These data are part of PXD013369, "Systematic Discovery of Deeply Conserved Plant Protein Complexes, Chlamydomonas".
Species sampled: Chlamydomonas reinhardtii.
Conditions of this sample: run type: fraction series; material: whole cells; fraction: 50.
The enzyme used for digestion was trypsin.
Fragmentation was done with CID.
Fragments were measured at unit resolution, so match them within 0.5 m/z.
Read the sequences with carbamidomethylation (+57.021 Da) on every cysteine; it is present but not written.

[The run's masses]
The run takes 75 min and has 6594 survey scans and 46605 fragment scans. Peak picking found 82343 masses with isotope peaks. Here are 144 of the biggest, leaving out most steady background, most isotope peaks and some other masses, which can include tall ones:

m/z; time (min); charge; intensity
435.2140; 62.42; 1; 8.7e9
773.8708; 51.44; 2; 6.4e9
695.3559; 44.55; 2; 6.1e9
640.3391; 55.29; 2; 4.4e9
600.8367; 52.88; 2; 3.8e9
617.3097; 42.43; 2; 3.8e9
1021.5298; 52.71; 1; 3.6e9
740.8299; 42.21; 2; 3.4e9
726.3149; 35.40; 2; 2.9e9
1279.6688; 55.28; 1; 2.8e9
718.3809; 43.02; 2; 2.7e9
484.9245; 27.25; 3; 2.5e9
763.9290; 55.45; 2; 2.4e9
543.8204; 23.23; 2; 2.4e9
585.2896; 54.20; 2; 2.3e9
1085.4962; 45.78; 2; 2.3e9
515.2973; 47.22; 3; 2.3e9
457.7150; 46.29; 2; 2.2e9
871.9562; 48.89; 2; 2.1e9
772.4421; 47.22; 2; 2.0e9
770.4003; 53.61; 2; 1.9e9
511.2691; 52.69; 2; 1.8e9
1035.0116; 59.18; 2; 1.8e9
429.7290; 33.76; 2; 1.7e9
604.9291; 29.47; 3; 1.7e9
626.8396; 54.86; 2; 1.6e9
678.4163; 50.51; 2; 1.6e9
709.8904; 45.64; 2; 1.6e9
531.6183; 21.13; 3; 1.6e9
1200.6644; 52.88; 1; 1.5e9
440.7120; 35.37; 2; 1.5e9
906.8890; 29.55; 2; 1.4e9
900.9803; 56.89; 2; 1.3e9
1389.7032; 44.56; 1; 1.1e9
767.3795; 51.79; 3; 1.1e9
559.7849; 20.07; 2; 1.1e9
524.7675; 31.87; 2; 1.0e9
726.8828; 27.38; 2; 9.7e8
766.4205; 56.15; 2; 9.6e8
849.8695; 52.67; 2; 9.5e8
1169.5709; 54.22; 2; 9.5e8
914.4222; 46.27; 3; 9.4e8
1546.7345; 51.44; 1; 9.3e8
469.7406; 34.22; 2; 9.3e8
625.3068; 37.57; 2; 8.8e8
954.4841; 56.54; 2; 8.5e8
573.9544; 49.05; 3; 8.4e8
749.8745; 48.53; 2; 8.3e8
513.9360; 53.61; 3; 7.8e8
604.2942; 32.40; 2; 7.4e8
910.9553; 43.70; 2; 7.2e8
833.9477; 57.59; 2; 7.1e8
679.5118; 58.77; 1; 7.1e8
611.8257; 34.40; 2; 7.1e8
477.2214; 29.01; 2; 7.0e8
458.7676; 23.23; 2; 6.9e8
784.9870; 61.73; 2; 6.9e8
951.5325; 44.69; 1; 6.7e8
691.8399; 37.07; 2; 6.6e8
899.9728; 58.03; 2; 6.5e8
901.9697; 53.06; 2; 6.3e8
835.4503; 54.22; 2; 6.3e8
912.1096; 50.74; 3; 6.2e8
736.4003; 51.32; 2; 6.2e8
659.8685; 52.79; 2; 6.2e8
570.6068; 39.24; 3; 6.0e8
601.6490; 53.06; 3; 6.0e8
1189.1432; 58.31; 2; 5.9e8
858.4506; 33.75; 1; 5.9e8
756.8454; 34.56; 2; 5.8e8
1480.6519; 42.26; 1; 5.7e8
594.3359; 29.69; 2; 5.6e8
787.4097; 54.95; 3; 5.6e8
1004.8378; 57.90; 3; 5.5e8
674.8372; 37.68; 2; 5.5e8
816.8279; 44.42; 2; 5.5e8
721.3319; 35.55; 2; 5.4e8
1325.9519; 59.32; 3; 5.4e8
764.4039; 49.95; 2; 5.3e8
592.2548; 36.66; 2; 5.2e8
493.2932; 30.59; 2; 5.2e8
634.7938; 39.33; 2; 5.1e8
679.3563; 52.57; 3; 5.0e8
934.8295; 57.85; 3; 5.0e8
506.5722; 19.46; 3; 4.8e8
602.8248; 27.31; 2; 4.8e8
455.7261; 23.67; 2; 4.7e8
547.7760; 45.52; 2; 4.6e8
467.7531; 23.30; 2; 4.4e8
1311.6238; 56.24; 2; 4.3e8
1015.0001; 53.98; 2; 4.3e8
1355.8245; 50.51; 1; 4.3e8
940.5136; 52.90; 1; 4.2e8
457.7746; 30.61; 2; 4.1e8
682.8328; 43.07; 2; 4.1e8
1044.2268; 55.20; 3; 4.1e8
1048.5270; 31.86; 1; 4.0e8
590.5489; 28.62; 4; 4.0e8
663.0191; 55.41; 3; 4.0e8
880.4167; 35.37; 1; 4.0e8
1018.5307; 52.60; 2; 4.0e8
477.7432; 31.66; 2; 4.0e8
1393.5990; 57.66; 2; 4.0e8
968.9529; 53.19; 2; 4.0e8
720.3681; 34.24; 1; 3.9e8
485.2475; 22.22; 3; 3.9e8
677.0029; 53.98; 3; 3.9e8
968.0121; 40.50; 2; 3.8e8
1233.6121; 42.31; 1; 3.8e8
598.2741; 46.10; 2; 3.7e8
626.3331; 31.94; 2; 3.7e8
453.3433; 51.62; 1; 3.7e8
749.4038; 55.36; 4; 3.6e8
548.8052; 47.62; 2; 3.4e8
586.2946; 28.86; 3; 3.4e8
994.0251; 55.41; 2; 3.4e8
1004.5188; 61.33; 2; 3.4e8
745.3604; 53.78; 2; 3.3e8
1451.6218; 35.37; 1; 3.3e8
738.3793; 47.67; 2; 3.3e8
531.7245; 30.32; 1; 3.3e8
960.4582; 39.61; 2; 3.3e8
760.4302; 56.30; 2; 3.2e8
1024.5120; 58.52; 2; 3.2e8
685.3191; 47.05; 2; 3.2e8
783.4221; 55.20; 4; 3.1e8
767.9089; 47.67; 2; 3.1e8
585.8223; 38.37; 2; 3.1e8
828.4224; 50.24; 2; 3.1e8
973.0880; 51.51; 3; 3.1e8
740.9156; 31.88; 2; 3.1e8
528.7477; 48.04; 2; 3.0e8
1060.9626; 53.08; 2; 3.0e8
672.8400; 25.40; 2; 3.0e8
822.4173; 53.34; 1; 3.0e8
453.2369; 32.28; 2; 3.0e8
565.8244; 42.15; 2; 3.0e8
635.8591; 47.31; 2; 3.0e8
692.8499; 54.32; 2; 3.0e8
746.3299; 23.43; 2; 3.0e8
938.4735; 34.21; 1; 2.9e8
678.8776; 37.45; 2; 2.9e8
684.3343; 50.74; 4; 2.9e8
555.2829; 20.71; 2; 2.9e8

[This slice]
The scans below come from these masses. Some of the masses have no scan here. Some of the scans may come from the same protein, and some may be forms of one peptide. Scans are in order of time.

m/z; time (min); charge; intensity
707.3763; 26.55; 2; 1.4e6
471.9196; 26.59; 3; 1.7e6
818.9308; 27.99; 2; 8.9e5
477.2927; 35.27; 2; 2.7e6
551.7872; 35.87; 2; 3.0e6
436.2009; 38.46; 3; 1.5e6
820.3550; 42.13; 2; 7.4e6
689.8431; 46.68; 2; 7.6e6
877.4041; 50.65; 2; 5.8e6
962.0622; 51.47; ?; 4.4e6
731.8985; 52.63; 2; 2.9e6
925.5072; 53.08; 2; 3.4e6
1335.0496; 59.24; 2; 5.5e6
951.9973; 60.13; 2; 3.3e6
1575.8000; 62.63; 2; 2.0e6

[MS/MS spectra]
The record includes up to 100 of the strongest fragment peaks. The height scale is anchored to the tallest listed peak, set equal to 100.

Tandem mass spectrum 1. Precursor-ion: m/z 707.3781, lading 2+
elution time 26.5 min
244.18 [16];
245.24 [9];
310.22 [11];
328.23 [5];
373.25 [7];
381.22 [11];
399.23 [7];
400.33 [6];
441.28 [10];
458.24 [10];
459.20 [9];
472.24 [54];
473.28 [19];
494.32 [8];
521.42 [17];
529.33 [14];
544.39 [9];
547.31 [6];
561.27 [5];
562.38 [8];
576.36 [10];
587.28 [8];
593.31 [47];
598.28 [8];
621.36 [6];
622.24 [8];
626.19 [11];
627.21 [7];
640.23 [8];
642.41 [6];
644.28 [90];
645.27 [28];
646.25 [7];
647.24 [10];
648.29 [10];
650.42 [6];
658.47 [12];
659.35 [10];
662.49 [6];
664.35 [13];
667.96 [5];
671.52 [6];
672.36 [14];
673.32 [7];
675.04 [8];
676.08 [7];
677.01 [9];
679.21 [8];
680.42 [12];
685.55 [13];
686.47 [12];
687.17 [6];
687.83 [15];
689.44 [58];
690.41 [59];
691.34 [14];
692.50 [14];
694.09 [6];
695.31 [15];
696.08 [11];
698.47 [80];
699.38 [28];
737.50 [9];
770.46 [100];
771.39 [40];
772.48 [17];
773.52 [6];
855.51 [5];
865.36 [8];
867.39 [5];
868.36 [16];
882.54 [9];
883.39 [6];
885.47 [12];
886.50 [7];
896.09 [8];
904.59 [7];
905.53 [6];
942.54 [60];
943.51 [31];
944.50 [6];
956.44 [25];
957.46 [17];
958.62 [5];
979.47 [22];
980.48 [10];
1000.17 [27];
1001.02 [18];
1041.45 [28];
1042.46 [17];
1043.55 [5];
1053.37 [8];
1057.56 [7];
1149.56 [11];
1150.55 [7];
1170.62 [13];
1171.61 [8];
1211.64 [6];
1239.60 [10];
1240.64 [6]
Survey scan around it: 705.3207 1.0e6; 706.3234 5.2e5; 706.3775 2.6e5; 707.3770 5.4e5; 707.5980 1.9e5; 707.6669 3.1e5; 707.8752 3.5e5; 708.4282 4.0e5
Annotated peaks: 458.24 y4, 642.41 y6 +LA, 699.38 y7 +G, 770.46 y8 +A, 942.54 y10 +GD, 1057.56 y11 +D, 1170.62 y12 +L, 244.18 b2 +SR, 472.24 b4 +LD, 644.28 b6 +GD, 956.44 b10, 1239.60 b13 +PSV, 441.28 y4-NH3, 626.19 b6-H2O, 1211.64 a13, 529.33 y5 or b5, 868.36 b9-NH3 or y9-NH3, 885.47 y9 or b9, 698.47 precursor-H2O^2+, 473.28 b4 M+1, 645.27 b6 M+1, 771.39 y8 M+1, 943.51 y10 M+1, 957.46 b10 M+1, 1171.61 y12 M+1, 1240.64 b13 M+1
Best candidate: SRLDGDAGLAPSVR
P(correct): 99%

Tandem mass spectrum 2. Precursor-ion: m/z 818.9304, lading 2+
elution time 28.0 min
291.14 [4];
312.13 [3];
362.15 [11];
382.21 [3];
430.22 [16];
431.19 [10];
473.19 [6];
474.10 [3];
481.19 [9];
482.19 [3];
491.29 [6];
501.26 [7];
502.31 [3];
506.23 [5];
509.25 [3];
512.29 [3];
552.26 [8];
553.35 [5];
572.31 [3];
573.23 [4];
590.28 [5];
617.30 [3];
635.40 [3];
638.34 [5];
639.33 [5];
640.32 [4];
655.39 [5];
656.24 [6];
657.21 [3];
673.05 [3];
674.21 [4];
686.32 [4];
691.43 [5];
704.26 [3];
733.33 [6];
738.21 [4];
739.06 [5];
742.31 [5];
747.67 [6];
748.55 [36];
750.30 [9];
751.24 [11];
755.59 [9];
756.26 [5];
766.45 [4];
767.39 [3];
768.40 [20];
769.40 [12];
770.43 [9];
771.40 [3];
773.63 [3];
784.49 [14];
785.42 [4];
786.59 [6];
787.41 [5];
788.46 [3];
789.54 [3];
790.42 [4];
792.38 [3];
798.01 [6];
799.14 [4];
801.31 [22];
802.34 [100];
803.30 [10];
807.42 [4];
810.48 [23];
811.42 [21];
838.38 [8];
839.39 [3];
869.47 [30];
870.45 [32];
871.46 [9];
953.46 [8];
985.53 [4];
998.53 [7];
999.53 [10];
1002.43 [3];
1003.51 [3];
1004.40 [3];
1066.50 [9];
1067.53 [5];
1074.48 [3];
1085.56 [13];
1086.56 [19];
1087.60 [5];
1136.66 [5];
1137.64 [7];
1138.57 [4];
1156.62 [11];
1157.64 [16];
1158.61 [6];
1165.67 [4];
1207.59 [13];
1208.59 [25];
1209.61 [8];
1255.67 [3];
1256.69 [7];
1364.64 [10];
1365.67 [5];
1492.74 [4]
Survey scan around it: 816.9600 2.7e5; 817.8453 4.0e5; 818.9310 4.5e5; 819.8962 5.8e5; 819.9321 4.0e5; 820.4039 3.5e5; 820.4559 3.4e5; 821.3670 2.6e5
Annotated peaks: 430.22 y4, 501.26 y5 +A, 572.31 y6 +A, 869.47 y9 +PEA, 998.53 y10 +E, 1085.56 y11 +S, 1156.62 y12 +A, 1255.67 y13 +V, 382.21 b5, 481.19 b6 +V, 552.26 b7 +A, 639.33 b8 +S, 768.40 b9 +E, 1136.66 b13, 1207.59 b14 +A, 750.30 b9-H2O, 482.19 b6 M+1, 502.31 y5 M+1, 769.40 b9 M+1
Best candidate: AAPAAVASEPEAAAPVSK
P(correct): 99%

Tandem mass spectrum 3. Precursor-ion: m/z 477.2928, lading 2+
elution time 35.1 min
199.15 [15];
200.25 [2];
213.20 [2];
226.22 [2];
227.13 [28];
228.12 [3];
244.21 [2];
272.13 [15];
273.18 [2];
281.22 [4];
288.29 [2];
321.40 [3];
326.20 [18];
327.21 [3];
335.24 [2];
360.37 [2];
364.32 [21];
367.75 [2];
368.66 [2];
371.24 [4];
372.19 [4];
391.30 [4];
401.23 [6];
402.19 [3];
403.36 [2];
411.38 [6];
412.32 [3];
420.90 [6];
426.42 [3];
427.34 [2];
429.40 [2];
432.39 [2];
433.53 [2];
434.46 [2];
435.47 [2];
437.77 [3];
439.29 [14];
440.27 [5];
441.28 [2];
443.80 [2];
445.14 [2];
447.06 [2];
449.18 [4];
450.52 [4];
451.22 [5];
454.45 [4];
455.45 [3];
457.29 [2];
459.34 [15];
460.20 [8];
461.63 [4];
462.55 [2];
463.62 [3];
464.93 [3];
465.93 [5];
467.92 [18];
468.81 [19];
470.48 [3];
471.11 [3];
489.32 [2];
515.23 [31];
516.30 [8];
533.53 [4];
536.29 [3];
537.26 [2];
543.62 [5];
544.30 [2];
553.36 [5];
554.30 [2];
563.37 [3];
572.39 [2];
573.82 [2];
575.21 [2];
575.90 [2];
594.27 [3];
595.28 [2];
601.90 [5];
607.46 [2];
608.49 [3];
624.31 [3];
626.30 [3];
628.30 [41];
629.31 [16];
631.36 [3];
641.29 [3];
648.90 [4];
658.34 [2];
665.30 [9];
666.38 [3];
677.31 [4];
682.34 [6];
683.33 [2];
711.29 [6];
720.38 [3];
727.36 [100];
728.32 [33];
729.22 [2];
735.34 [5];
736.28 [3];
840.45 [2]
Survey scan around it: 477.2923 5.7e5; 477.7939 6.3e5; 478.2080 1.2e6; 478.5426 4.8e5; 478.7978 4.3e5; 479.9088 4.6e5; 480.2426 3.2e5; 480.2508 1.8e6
Annotated peaks: 272.13 y2 +PR, 401.23 y3 +E, 515.23 y4 +N, 628.30 y5 +L, 727.36 y6 +V, 364.32 y6^2+, 840.45 y7 +L, 227.13 b2 +LL, 326.20 b3 +V, 439.29 b4 +L, 553.36 b5 +N, 682.34 b6 +E, 536.29 b5-NH3, 665.30 b6-NH3, 199.15 a2, 440.27 b4 M+1, 516.30 y4 M+1, 554.30 b5 M+1, 629.31 y5 M+1, 666.38 b6-NH3 M+1, 683.33 b6 M+1, 728.32 y6 M+1
Best candidate: LLVLNEPR
P(correct): 99%

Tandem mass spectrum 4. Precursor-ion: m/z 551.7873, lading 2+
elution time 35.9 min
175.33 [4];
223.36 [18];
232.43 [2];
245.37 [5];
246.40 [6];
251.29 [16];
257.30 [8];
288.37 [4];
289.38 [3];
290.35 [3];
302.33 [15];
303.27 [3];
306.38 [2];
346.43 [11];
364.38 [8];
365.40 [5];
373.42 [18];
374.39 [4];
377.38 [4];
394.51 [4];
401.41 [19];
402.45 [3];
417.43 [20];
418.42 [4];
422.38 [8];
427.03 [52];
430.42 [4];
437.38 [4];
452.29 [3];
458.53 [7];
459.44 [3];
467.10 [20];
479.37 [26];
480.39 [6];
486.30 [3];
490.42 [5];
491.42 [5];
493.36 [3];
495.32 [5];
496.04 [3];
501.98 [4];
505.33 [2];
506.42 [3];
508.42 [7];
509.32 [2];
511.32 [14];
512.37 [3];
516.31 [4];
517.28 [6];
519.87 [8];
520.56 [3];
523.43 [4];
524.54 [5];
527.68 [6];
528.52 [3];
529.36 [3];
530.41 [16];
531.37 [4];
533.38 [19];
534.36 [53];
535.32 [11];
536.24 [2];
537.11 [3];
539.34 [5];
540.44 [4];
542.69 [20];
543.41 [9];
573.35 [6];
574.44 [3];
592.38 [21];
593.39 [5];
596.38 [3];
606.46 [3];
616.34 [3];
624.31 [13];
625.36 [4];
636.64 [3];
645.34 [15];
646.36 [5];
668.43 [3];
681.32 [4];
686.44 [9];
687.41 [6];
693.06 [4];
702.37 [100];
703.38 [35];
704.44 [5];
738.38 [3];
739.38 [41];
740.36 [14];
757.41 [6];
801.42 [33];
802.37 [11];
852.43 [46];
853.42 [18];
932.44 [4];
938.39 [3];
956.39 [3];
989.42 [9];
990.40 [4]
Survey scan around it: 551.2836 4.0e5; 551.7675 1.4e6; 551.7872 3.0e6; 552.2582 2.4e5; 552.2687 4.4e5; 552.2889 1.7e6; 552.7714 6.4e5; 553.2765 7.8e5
Annotated peaks: 175.33 y1 +R, 346.43 y3 +NG, 417.43 y4 +A, 530.41 y5 +L, 645.34 y6 +D, 702.37 y7 +G, 801.42 y8 +V, 467.10 y9^2+ +M, 989.42 y10 +G, 302.33 b3 +IGM, 401.41 b4 +V, 573.35 b6 +GD, 686.44 b7 +L, 757.41 b8 +A, 668.43 b7-H2O, 739.38 b8-H2O, 373.42 a4, 542.69 precursor-H2O^2+, 402.45 b4 M+1, 418.42 y4 M+1, 531.37 y5 M+1, 574.44 b6 M+1, 646.36 y6 M+1, 703.38 y7 M+1, 740.36 b8-H2O M+1, 802.37 y8 M+1, 990.40 y10 M+1
Best candidate: IGMVGDLANGR
P(correct): 99%

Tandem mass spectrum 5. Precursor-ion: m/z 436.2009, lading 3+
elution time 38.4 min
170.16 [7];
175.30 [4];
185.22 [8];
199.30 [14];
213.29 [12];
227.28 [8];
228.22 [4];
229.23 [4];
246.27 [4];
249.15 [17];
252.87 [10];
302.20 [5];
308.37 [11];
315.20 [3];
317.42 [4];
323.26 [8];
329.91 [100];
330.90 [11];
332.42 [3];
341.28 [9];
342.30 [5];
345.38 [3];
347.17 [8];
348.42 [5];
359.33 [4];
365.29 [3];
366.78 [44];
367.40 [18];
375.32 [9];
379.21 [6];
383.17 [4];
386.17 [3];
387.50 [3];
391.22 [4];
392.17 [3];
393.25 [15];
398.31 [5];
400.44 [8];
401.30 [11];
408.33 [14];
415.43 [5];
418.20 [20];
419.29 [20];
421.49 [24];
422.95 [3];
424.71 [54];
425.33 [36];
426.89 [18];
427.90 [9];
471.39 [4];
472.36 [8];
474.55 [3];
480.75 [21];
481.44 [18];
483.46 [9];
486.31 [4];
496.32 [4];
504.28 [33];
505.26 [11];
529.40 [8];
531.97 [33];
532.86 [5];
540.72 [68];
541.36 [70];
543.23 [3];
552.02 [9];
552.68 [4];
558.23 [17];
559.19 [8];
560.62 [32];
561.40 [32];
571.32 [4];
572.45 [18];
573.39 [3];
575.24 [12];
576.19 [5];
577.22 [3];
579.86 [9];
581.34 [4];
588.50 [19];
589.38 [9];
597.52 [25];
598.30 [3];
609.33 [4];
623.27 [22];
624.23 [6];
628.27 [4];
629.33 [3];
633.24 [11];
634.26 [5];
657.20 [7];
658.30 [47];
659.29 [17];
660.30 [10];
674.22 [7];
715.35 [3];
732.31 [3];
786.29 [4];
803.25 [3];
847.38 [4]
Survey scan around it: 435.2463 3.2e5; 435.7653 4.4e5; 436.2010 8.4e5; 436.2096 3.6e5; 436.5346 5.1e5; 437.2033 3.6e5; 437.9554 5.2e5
Annotated peaks: 341.28 y3 +GHK, 504.28 y4 +Y, 252.87 y4^2+, 633.24 y5 +E, 732.31 y6 +V, 366.78 y6^2+, 847.38 y7 +D, 480.75 y8^2+ +I, 560.62 y9^2+ +C, 347.17 b2 +WC, 575.24 b4 +ID, 674.22 b5 +V, 803.25 b6 +E, 393.25 b6-H2O^2+, 505.26 y4 M+1, 576.19 b4 M+1, 634.26 y5 M+1
Best candidate: WCIDVEYGHK
P(correct): 90%

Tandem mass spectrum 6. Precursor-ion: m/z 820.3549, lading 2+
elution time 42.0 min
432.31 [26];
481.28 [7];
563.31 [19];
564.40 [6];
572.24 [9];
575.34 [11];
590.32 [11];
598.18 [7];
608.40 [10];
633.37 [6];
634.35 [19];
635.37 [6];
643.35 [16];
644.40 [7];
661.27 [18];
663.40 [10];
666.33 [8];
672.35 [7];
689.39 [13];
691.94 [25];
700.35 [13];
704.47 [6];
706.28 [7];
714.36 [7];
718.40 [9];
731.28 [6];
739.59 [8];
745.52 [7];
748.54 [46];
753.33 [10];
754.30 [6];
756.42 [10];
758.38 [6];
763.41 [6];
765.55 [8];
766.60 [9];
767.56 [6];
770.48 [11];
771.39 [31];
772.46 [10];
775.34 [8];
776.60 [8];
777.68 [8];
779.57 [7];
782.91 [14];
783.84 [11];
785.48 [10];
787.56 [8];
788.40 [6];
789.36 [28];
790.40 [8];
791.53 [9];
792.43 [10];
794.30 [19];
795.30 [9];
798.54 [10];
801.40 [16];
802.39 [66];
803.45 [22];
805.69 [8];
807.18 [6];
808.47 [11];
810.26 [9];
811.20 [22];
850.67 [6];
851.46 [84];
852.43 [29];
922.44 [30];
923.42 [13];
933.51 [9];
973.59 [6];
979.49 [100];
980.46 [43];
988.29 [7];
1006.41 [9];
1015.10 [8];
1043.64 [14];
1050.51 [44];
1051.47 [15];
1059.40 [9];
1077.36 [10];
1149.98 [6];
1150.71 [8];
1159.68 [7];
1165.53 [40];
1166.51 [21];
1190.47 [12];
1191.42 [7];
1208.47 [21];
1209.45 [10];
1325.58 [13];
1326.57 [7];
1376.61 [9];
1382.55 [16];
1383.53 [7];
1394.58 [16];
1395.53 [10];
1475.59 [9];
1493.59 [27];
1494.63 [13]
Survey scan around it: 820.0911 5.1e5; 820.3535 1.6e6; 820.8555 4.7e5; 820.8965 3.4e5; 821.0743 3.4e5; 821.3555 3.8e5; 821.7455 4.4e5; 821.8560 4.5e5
Annotated peaks: 432.31 y3 +WVK, 563.31 y4 +M, 634.35 y5 +A, 794.30 y6 +C, 851.46 y7 +G, 922.44 y8 +A, 979.49 y9 +G, 1050.51 y10 +A, 1165.53 y11 +D, 1325.58 y12 +C, 663.40 y12^2+, 1382.55 y13 +G, 691.94 y13^2+, 748.54 y14^2+ +L, 590.32 b6, 661.27 b7 +A, 718.40 b8 +G, 789.36 b9 +A, 1006.41 b11 +GC, 1077.36 b12 +A, 1208.47 b13 +M, 1394.58 b14 +W, 1493.59 b15 +V, 572.24 b6-H2O, 643.35 b7-H2O, 700.35 b8-H2O, 771.39 b9-H2O, 988.29 b11-H2O, 1059.40 b12-H2O, 1190.47 b13-H2O, 1376.61 b14-H2O, 1475.59 b15-H2O, 633.37 a7, 564.40 y4 M+1, 635.37 y5 M+1, 644.40 b7-H2O M+1, 772.46 b9-H2O M+1, 790.40 b9 M+1, 795.30 y6 M+1, 852.43 y7 M+1, 923.42 y8 M+1, 980.46 y9 M+1, 1051.47 y10 M+1, 1166.51 y11 M+1, 1191.42 b13-H2O M+1, 1209.45 b13 M+1, 1326.57 y12 M+1, 1383.53 y13 M+1, 1395.53 b14 M+1, 1494.63 b15 M+1
Best candidate: GSLGCDAGAGCAMWVK
P(correct): 99%

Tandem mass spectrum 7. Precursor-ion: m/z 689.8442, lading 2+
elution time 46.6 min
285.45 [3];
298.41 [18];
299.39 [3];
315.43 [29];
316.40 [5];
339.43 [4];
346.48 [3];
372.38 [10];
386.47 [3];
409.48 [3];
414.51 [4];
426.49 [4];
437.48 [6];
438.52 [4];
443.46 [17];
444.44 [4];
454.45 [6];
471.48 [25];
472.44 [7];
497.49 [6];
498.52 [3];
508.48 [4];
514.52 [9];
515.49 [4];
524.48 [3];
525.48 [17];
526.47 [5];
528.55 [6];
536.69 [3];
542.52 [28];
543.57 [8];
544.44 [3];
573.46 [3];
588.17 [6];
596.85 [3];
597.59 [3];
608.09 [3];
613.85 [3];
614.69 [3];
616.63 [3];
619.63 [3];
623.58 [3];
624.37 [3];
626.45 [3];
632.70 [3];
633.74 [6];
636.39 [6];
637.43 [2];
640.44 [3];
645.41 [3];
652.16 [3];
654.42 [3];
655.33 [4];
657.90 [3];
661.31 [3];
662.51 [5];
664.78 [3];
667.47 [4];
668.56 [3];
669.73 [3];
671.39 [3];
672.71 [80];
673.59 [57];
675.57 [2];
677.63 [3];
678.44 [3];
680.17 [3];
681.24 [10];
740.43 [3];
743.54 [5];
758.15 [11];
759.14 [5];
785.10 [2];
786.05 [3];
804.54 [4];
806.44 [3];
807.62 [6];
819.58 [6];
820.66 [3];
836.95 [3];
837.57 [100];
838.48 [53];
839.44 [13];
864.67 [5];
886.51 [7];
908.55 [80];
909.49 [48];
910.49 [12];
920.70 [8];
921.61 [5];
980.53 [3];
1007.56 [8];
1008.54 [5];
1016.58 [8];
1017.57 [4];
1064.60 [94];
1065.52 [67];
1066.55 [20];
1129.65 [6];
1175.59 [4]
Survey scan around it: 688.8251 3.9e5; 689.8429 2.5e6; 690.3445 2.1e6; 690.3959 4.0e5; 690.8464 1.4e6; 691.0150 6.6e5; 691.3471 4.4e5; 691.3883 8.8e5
Annotated peaks: 528.55 y4, 740.43 y6 +PD, 837.57 y7 +P, 908.55 y8 +A, 1007.56 y9 +V, 1064.60 y10 +G, 315.43 b2 +WQ, 372.38 b3 +G, 471.48 b4 +V, 542.52 b5 +A, 626.45 y5-NH3, 819.58 y7-H2O, 298.41 b2-NH3, 454.45 b4-NH3, 525.48 b5-NH3, 443.46 a4, 514.52 a5, 681.24 precursor-H2O^2+, 472.44 b4 M+1, 526.47 b5-NH3 M+1, 543.57 b5 M+1, 838.48 y7 M+1, 909.49 y8 M+1, 1008.54 y9 M+1, 1065.52 y10 M+1
Best candidate: WQGVAPPDAFYK
P(correct): 99%

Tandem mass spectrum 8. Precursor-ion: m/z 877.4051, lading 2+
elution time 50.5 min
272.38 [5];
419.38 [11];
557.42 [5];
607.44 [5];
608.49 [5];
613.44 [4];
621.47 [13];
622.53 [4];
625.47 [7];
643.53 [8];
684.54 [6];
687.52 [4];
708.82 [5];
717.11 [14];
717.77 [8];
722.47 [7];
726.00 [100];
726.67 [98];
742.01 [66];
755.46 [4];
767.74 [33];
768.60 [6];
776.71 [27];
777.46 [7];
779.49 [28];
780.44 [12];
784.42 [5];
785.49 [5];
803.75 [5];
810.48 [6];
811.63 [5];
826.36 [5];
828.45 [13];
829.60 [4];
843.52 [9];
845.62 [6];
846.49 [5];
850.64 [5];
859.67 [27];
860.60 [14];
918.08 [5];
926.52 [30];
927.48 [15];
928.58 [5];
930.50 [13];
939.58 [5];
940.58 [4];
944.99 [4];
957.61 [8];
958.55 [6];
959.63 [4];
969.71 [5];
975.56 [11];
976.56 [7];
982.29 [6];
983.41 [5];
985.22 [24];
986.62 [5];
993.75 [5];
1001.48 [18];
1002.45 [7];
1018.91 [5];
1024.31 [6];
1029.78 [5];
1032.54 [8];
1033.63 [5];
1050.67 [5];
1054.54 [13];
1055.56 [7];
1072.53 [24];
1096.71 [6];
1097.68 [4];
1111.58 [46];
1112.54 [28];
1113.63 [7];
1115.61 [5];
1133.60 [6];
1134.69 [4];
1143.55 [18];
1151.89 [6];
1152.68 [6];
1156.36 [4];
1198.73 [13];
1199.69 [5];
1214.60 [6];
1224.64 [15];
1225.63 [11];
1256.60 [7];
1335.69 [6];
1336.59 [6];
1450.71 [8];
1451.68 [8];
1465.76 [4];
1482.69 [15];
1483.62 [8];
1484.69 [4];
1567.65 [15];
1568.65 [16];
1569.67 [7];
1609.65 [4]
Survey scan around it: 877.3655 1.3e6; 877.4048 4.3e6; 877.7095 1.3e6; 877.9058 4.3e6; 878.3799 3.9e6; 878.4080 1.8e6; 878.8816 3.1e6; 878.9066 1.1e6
Annotated peaks: 419.38 y3 +FPR, 621.47 y5 +SD, 722.47 y6 +T, 779.49 y7 +G, 926.52 y8 +F, 1054.54 y9 +Q, 1111.58 y10 +G, 1224.64 y11 +L, 1450.71 y13 +PE, 726.00 y13^2+, 776.71 y14^2+ +T, 643.53 b6, 828.45 b8 +GQ, 975.56 b9 +F, 1032.54 b10 +G, 1133.60 b11 +T, 1482.69 b14 +SDF, 717.11 y13-H2O^2+, 767.74 y14-H2O^2+, 625.47 b6-H2O, 810.48 b8-H2O, 1115.61 b11-H2O, 1465.76 b14-NH3, 622.53 y5 M+1, 780.44 y7 M+1, 829.60 b8 M+1, 927.48 y8 M+1, 976.56 b9 M+1, 1033.63 b10 M+1, 1055.56 y9 M+1, 1112.54 y10 M+1, 1134.69 b11 M+1, 1225.63 y11 M+1, 1451.68 y13 M+1, 1483.62 b14 M+1
Best candidate: DSTPELGQFGTSDFPR
P(correct): 99%

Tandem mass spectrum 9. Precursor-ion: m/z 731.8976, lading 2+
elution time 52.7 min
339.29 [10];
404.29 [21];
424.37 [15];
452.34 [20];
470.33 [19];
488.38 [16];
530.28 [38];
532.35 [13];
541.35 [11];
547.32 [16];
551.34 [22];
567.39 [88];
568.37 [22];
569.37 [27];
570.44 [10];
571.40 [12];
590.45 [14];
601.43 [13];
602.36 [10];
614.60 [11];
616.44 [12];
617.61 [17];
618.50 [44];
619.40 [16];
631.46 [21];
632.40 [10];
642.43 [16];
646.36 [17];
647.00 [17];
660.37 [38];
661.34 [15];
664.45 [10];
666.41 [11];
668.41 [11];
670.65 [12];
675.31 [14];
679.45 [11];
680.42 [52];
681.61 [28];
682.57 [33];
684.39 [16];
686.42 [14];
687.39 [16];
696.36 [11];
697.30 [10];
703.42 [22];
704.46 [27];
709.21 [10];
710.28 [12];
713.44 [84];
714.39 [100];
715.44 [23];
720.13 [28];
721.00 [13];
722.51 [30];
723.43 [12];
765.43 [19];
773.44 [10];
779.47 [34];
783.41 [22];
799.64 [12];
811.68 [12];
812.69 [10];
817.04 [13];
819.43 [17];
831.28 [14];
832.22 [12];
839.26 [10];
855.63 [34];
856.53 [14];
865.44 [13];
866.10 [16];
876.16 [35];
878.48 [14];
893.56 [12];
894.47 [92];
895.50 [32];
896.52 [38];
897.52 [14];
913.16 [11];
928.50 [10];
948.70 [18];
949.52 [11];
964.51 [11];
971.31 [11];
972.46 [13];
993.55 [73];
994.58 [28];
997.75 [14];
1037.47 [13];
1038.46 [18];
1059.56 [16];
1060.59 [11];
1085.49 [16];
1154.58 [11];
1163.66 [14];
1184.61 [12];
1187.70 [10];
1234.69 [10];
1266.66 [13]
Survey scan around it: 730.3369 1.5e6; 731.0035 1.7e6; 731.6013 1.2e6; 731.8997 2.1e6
Annotated peaks: 404.29 y3 +QTR, 567.39 y4 +Y, 680.42 y5 +L, 779.47 y6 +V, 894.47 y7 +D, 993.55 y8 +V, 1163.66 y10 +GL, 1234.69 y11 +A, 470.33 b5, 569.37 b6 +V, 684.39 b7 +D, 783.41 b8 +V, 896.52 b9 +L, 1059.56 b10 +Y, 1187.70 b11 +Q, 452.34 b5-H2O, 551.34 b6-H2O, 666.41 b7-H2O, 765.43 b8-H2O, 878.48 b9-H2O, 568.37 y4 M+1, 570.44 b6 M+1, 681.61 y5 M+1, 895.50 y7 M+1, 897.52 b9 M+1, 994.58 y8 M+1, 1060.59 b10 M+1
Best candidate: EVAGLVDVLYQTR
P(correct): 99%

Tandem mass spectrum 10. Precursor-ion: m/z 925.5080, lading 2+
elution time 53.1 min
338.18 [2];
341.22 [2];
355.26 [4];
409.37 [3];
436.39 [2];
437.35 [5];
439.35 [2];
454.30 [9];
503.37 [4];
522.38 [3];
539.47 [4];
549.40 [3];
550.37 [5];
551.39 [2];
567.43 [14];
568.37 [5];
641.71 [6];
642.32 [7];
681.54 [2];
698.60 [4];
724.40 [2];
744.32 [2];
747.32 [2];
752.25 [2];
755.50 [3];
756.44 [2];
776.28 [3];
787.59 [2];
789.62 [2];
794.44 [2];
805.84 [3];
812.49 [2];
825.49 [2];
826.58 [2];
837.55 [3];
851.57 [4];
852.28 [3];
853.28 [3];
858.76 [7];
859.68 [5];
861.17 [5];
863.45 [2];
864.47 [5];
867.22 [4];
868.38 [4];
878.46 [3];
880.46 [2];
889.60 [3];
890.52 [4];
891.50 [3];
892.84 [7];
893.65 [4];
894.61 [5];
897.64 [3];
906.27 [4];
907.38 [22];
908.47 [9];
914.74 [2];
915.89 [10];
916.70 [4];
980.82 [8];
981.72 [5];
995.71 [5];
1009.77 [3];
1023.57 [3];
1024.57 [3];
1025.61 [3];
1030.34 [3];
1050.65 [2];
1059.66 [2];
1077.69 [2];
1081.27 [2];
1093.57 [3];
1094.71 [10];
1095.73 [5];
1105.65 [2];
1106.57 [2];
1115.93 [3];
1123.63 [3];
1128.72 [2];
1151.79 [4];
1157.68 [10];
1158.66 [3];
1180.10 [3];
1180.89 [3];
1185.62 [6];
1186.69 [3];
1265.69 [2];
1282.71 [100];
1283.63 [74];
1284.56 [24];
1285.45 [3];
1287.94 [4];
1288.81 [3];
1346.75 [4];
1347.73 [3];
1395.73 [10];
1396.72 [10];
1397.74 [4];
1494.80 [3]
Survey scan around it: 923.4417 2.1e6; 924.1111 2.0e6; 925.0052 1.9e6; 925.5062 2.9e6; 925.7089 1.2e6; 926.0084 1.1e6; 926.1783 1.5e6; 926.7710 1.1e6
Annotated peaks: 503.37 y4, 890.52 y8, 1185.62 y11 +PPT, 1282.71 y12 +P, 1395.73 y13 +L, 1494.80 y14 +V, 355.26 b3 +QLL, 454.30 b4 +V, 567.43 b5 +L, 1346.75 b13, 338.18 b3-NH3, 436.39 b4-H2O, 437.35 b4-NH3, 549.40 b5-H2O, 550.37 b5-NH3, 539.47 a5, 915.89 precursor-H2O^2+, 551.39 b5-NH3 M+1, 568.37 b5 M+1, 891.50 y8 M+1, 1186.69 y11 M+1, 1283.63 y12 M+1, 1347.73 b13 M+1, 1396.72 y13 M+1
Best candidate: QLLVLPPPTGSGWPVCK with an M+1 precursor
P(correct): 99%

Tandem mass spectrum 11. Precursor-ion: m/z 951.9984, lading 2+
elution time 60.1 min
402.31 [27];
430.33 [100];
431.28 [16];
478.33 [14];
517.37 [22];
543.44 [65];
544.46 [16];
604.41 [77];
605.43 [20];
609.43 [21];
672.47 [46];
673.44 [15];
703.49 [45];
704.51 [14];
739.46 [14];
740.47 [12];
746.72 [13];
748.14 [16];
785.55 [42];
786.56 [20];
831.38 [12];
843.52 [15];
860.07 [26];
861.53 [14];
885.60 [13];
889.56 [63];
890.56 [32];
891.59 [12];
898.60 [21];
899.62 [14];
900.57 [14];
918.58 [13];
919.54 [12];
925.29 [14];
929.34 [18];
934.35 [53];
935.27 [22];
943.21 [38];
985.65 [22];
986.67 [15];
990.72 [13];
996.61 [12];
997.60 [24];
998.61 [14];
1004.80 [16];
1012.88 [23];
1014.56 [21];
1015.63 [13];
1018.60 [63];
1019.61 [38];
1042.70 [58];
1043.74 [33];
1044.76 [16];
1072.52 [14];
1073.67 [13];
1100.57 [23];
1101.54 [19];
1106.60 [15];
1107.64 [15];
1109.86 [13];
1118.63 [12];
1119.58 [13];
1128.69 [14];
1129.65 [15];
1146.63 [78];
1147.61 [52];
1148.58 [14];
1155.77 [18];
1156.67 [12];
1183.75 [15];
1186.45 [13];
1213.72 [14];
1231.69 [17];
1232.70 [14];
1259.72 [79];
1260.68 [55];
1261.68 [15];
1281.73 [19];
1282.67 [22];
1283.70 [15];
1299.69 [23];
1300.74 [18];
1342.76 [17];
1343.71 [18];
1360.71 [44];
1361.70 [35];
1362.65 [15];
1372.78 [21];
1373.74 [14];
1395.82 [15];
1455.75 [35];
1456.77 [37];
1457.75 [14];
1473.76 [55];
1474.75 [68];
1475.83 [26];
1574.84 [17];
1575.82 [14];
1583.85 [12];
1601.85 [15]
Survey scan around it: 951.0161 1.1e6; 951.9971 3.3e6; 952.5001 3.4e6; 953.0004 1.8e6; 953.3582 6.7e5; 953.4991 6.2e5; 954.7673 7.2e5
Annotated peaks: 402.31 y4, 517.37 y5 +D, 604.41 y6 +S, 703.49 y7 +V, 889.56 y8 +W, 1018.60 y9 +E, 1146.63 y10 +Q, 1259.72 y11 +L, 1372.78 y12 +L, 1473.76 y13 +T, 1574.84 y14 +T, 430.33 b4, 885.60 b8, 1014.56 b9 +E, 1299.69 b11 +WV, 1129.65 y10-NH3, 739.46 b7-H2O, 996.61 b9-H2O, 997.60 b9-NH3, 1281.73 b11-H2O, 1583.85 b14-NH3, 943.21 precursor-H2O^2+, 431.28 b4 M+1, 605.43 y6 M+1, 704.51 y7 M+1, 890.56 y8 M+1, 998.61 b9-NH3 M+1, 1015.63 b9 M+1, 1019.61 y9 M+1, 1147.61 y10 M+1, 1260.68 y11 M+1, 1300.74 b11 M+1, 1373.74 y12 M+1, 1575.82 y14 M+1
Best candidate: QTVTTLLQEWVSDVGAR
P(correct): 99%

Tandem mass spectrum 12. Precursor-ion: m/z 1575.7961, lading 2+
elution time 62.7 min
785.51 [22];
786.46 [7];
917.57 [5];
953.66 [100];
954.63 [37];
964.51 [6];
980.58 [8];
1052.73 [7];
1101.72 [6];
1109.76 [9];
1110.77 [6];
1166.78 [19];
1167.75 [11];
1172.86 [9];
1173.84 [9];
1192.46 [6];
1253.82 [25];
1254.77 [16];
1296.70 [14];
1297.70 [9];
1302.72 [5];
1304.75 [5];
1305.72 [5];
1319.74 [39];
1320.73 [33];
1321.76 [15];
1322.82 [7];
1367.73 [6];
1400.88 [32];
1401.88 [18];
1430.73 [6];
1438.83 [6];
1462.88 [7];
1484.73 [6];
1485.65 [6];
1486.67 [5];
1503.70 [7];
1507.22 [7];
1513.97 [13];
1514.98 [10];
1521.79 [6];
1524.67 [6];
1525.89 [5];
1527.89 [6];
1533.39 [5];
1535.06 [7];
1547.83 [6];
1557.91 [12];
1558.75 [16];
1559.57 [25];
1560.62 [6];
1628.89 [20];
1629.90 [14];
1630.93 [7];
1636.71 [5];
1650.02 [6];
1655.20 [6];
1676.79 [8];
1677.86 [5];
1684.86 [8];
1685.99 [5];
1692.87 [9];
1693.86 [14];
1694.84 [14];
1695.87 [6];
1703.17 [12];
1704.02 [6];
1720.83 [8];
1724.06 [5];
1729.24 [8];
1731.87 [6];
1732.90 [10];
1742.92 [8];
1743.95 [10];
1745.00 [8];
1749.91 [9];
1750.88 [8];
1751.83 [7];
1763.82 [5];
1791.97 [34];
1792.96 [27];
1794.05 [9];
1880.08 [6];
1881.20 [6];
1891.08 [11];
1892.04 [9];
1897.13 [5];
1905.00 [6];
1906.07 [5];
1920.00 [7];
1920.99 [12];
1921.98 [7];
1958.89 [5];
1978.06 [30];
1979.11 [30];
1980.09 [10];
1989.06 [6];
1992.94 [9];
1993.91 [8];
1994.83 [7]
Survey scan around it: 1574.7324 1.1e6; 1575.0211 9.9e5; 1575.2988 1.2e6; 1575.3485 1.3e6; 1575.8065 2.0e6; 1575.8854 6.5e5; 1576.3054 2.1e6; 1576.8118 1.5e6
Annotated peaks: 785.51 y9, 953.66 y11 +PA, 1052.73 y12 +V, 1109.76 y13 +G, 1166.78 y14 +G, 1253.82 y15 +S, 1400.88 y16 +F, 1513.97 y17 +I, 1628.89 y18 +D, 1791.97 y19 +Y, 1891.08 y20 +V, 1978.06 y21 +S, 917.57 b9, 1101.72 b11 +LA, 1172.86 b12 +A, 1521.79 b15 +SVY, 1749.91 b17 +DI, 1897.13 b18 +F, 786.46 y9 M+1, 954.63 y11 M+1, 1110.77 y13 M+1, 1167.75 y14 M+1, 1254.77 y15 M+1, 1401.88 y16 M+1, 1514.98 y17 M+1, 1629.90 y18 M+1, 1750.88 b17 M+1, 1792.96 y19 M+1, 1892.04 y20 M+1, 1979.11 y21 M+1
Best candidate: LLDTCSAGVLAASVYDIFSGGVPAPAGGGAISR with an M+1 precursor
P(correct): 90%

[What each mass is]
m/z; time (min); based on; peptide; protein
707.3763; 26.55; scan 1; SRLDGDAGLAPSVR; Peptidase M11 gametolysin domain-containing protein (A0A2K3DRV8)
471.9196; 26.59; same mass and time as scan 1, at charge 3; SRLDGDAGLAPSVR; Peptidase M11 gametolysin domain-containing protein (A0A2K3DRV8)
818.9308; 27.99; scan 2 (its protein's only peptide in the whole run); AAPAAVASEPEAAAPVSK; Uncharacterized protein (A8IUF4) (rests on one peptide)
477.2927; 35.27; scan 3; LLVLNEPR; Peptidase M11 gametolysin domain-containing protein (A0A2K3DRV8)
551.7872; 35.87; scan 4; IGMVGDLANGR; aspartate carbamoyltransferase (A0A2K3E0J4)
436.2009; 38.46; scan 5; WCIDVEYGHK; Uncharacterized protein (A0A2K3DJ01)
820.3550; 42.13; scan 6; GSLGCDAGAGCAMWVK; Peptidase M11 gametolysin domain-containing protein (A0A2K3DRV8)
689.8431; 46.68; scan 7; WQGVAPPDAFYK; Peptidase M11 gametolysin domain-containing protein (A0A2K3DRV8)
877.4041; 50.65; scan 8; DSTPELGQFGTSDFPR; Peptidase M11 gametolysin domain-containing protein (A0A2K3DRV8)
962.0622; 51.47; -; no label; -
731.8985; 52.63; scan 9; EVAGLVDVLYQTR; aspartate carbamoyltransferase (A0A2K3E0J4)
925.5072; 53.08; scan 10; QLLVLPPPTGSGWPVCK with an M+1 precursor; Peptidase M11 gametolysin domain-containing protein (A0A2K3DRV8)
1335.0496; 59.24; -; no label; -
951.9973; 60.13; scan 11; QTVTTLLQEWVSDVGAR; Uncharacterized protein (A0A2K3DJ01)
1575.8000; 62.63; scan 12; LLDTCSAGVLAASVYDIFSGGVPAPAGGGAISR with an M+1 precursor; Peptidase M11 gametolysin domain-containing protein (A0A2K3DRV8)

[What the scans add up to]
- Scans 1, 3, 6, 7, 8, 10 and 12: 7 peptides of Peptidase M11 gametolysin domain-containing protein (CHLRE_05g232600v5, A0A2K3DRV8). These scans cover residues 16-23, 49-60, 170-202, 246-261, 265-281, 287-302 and 429-442 of its 554 residues.
- Scans 4 and 9: 2 peptides of aspartate carbamoyltransferase (CHLRE_02g079700v5, A0A2K3E0J4). These scans cover residues 213-223 and 273-285 of its 372 residues.
- Scans 5 and 11: 2 peptides of Uncharacterized protein (CHLRE_07g319950v5, A0A2K3DJ01). These scans cover residues 49-75 of its 251 residues.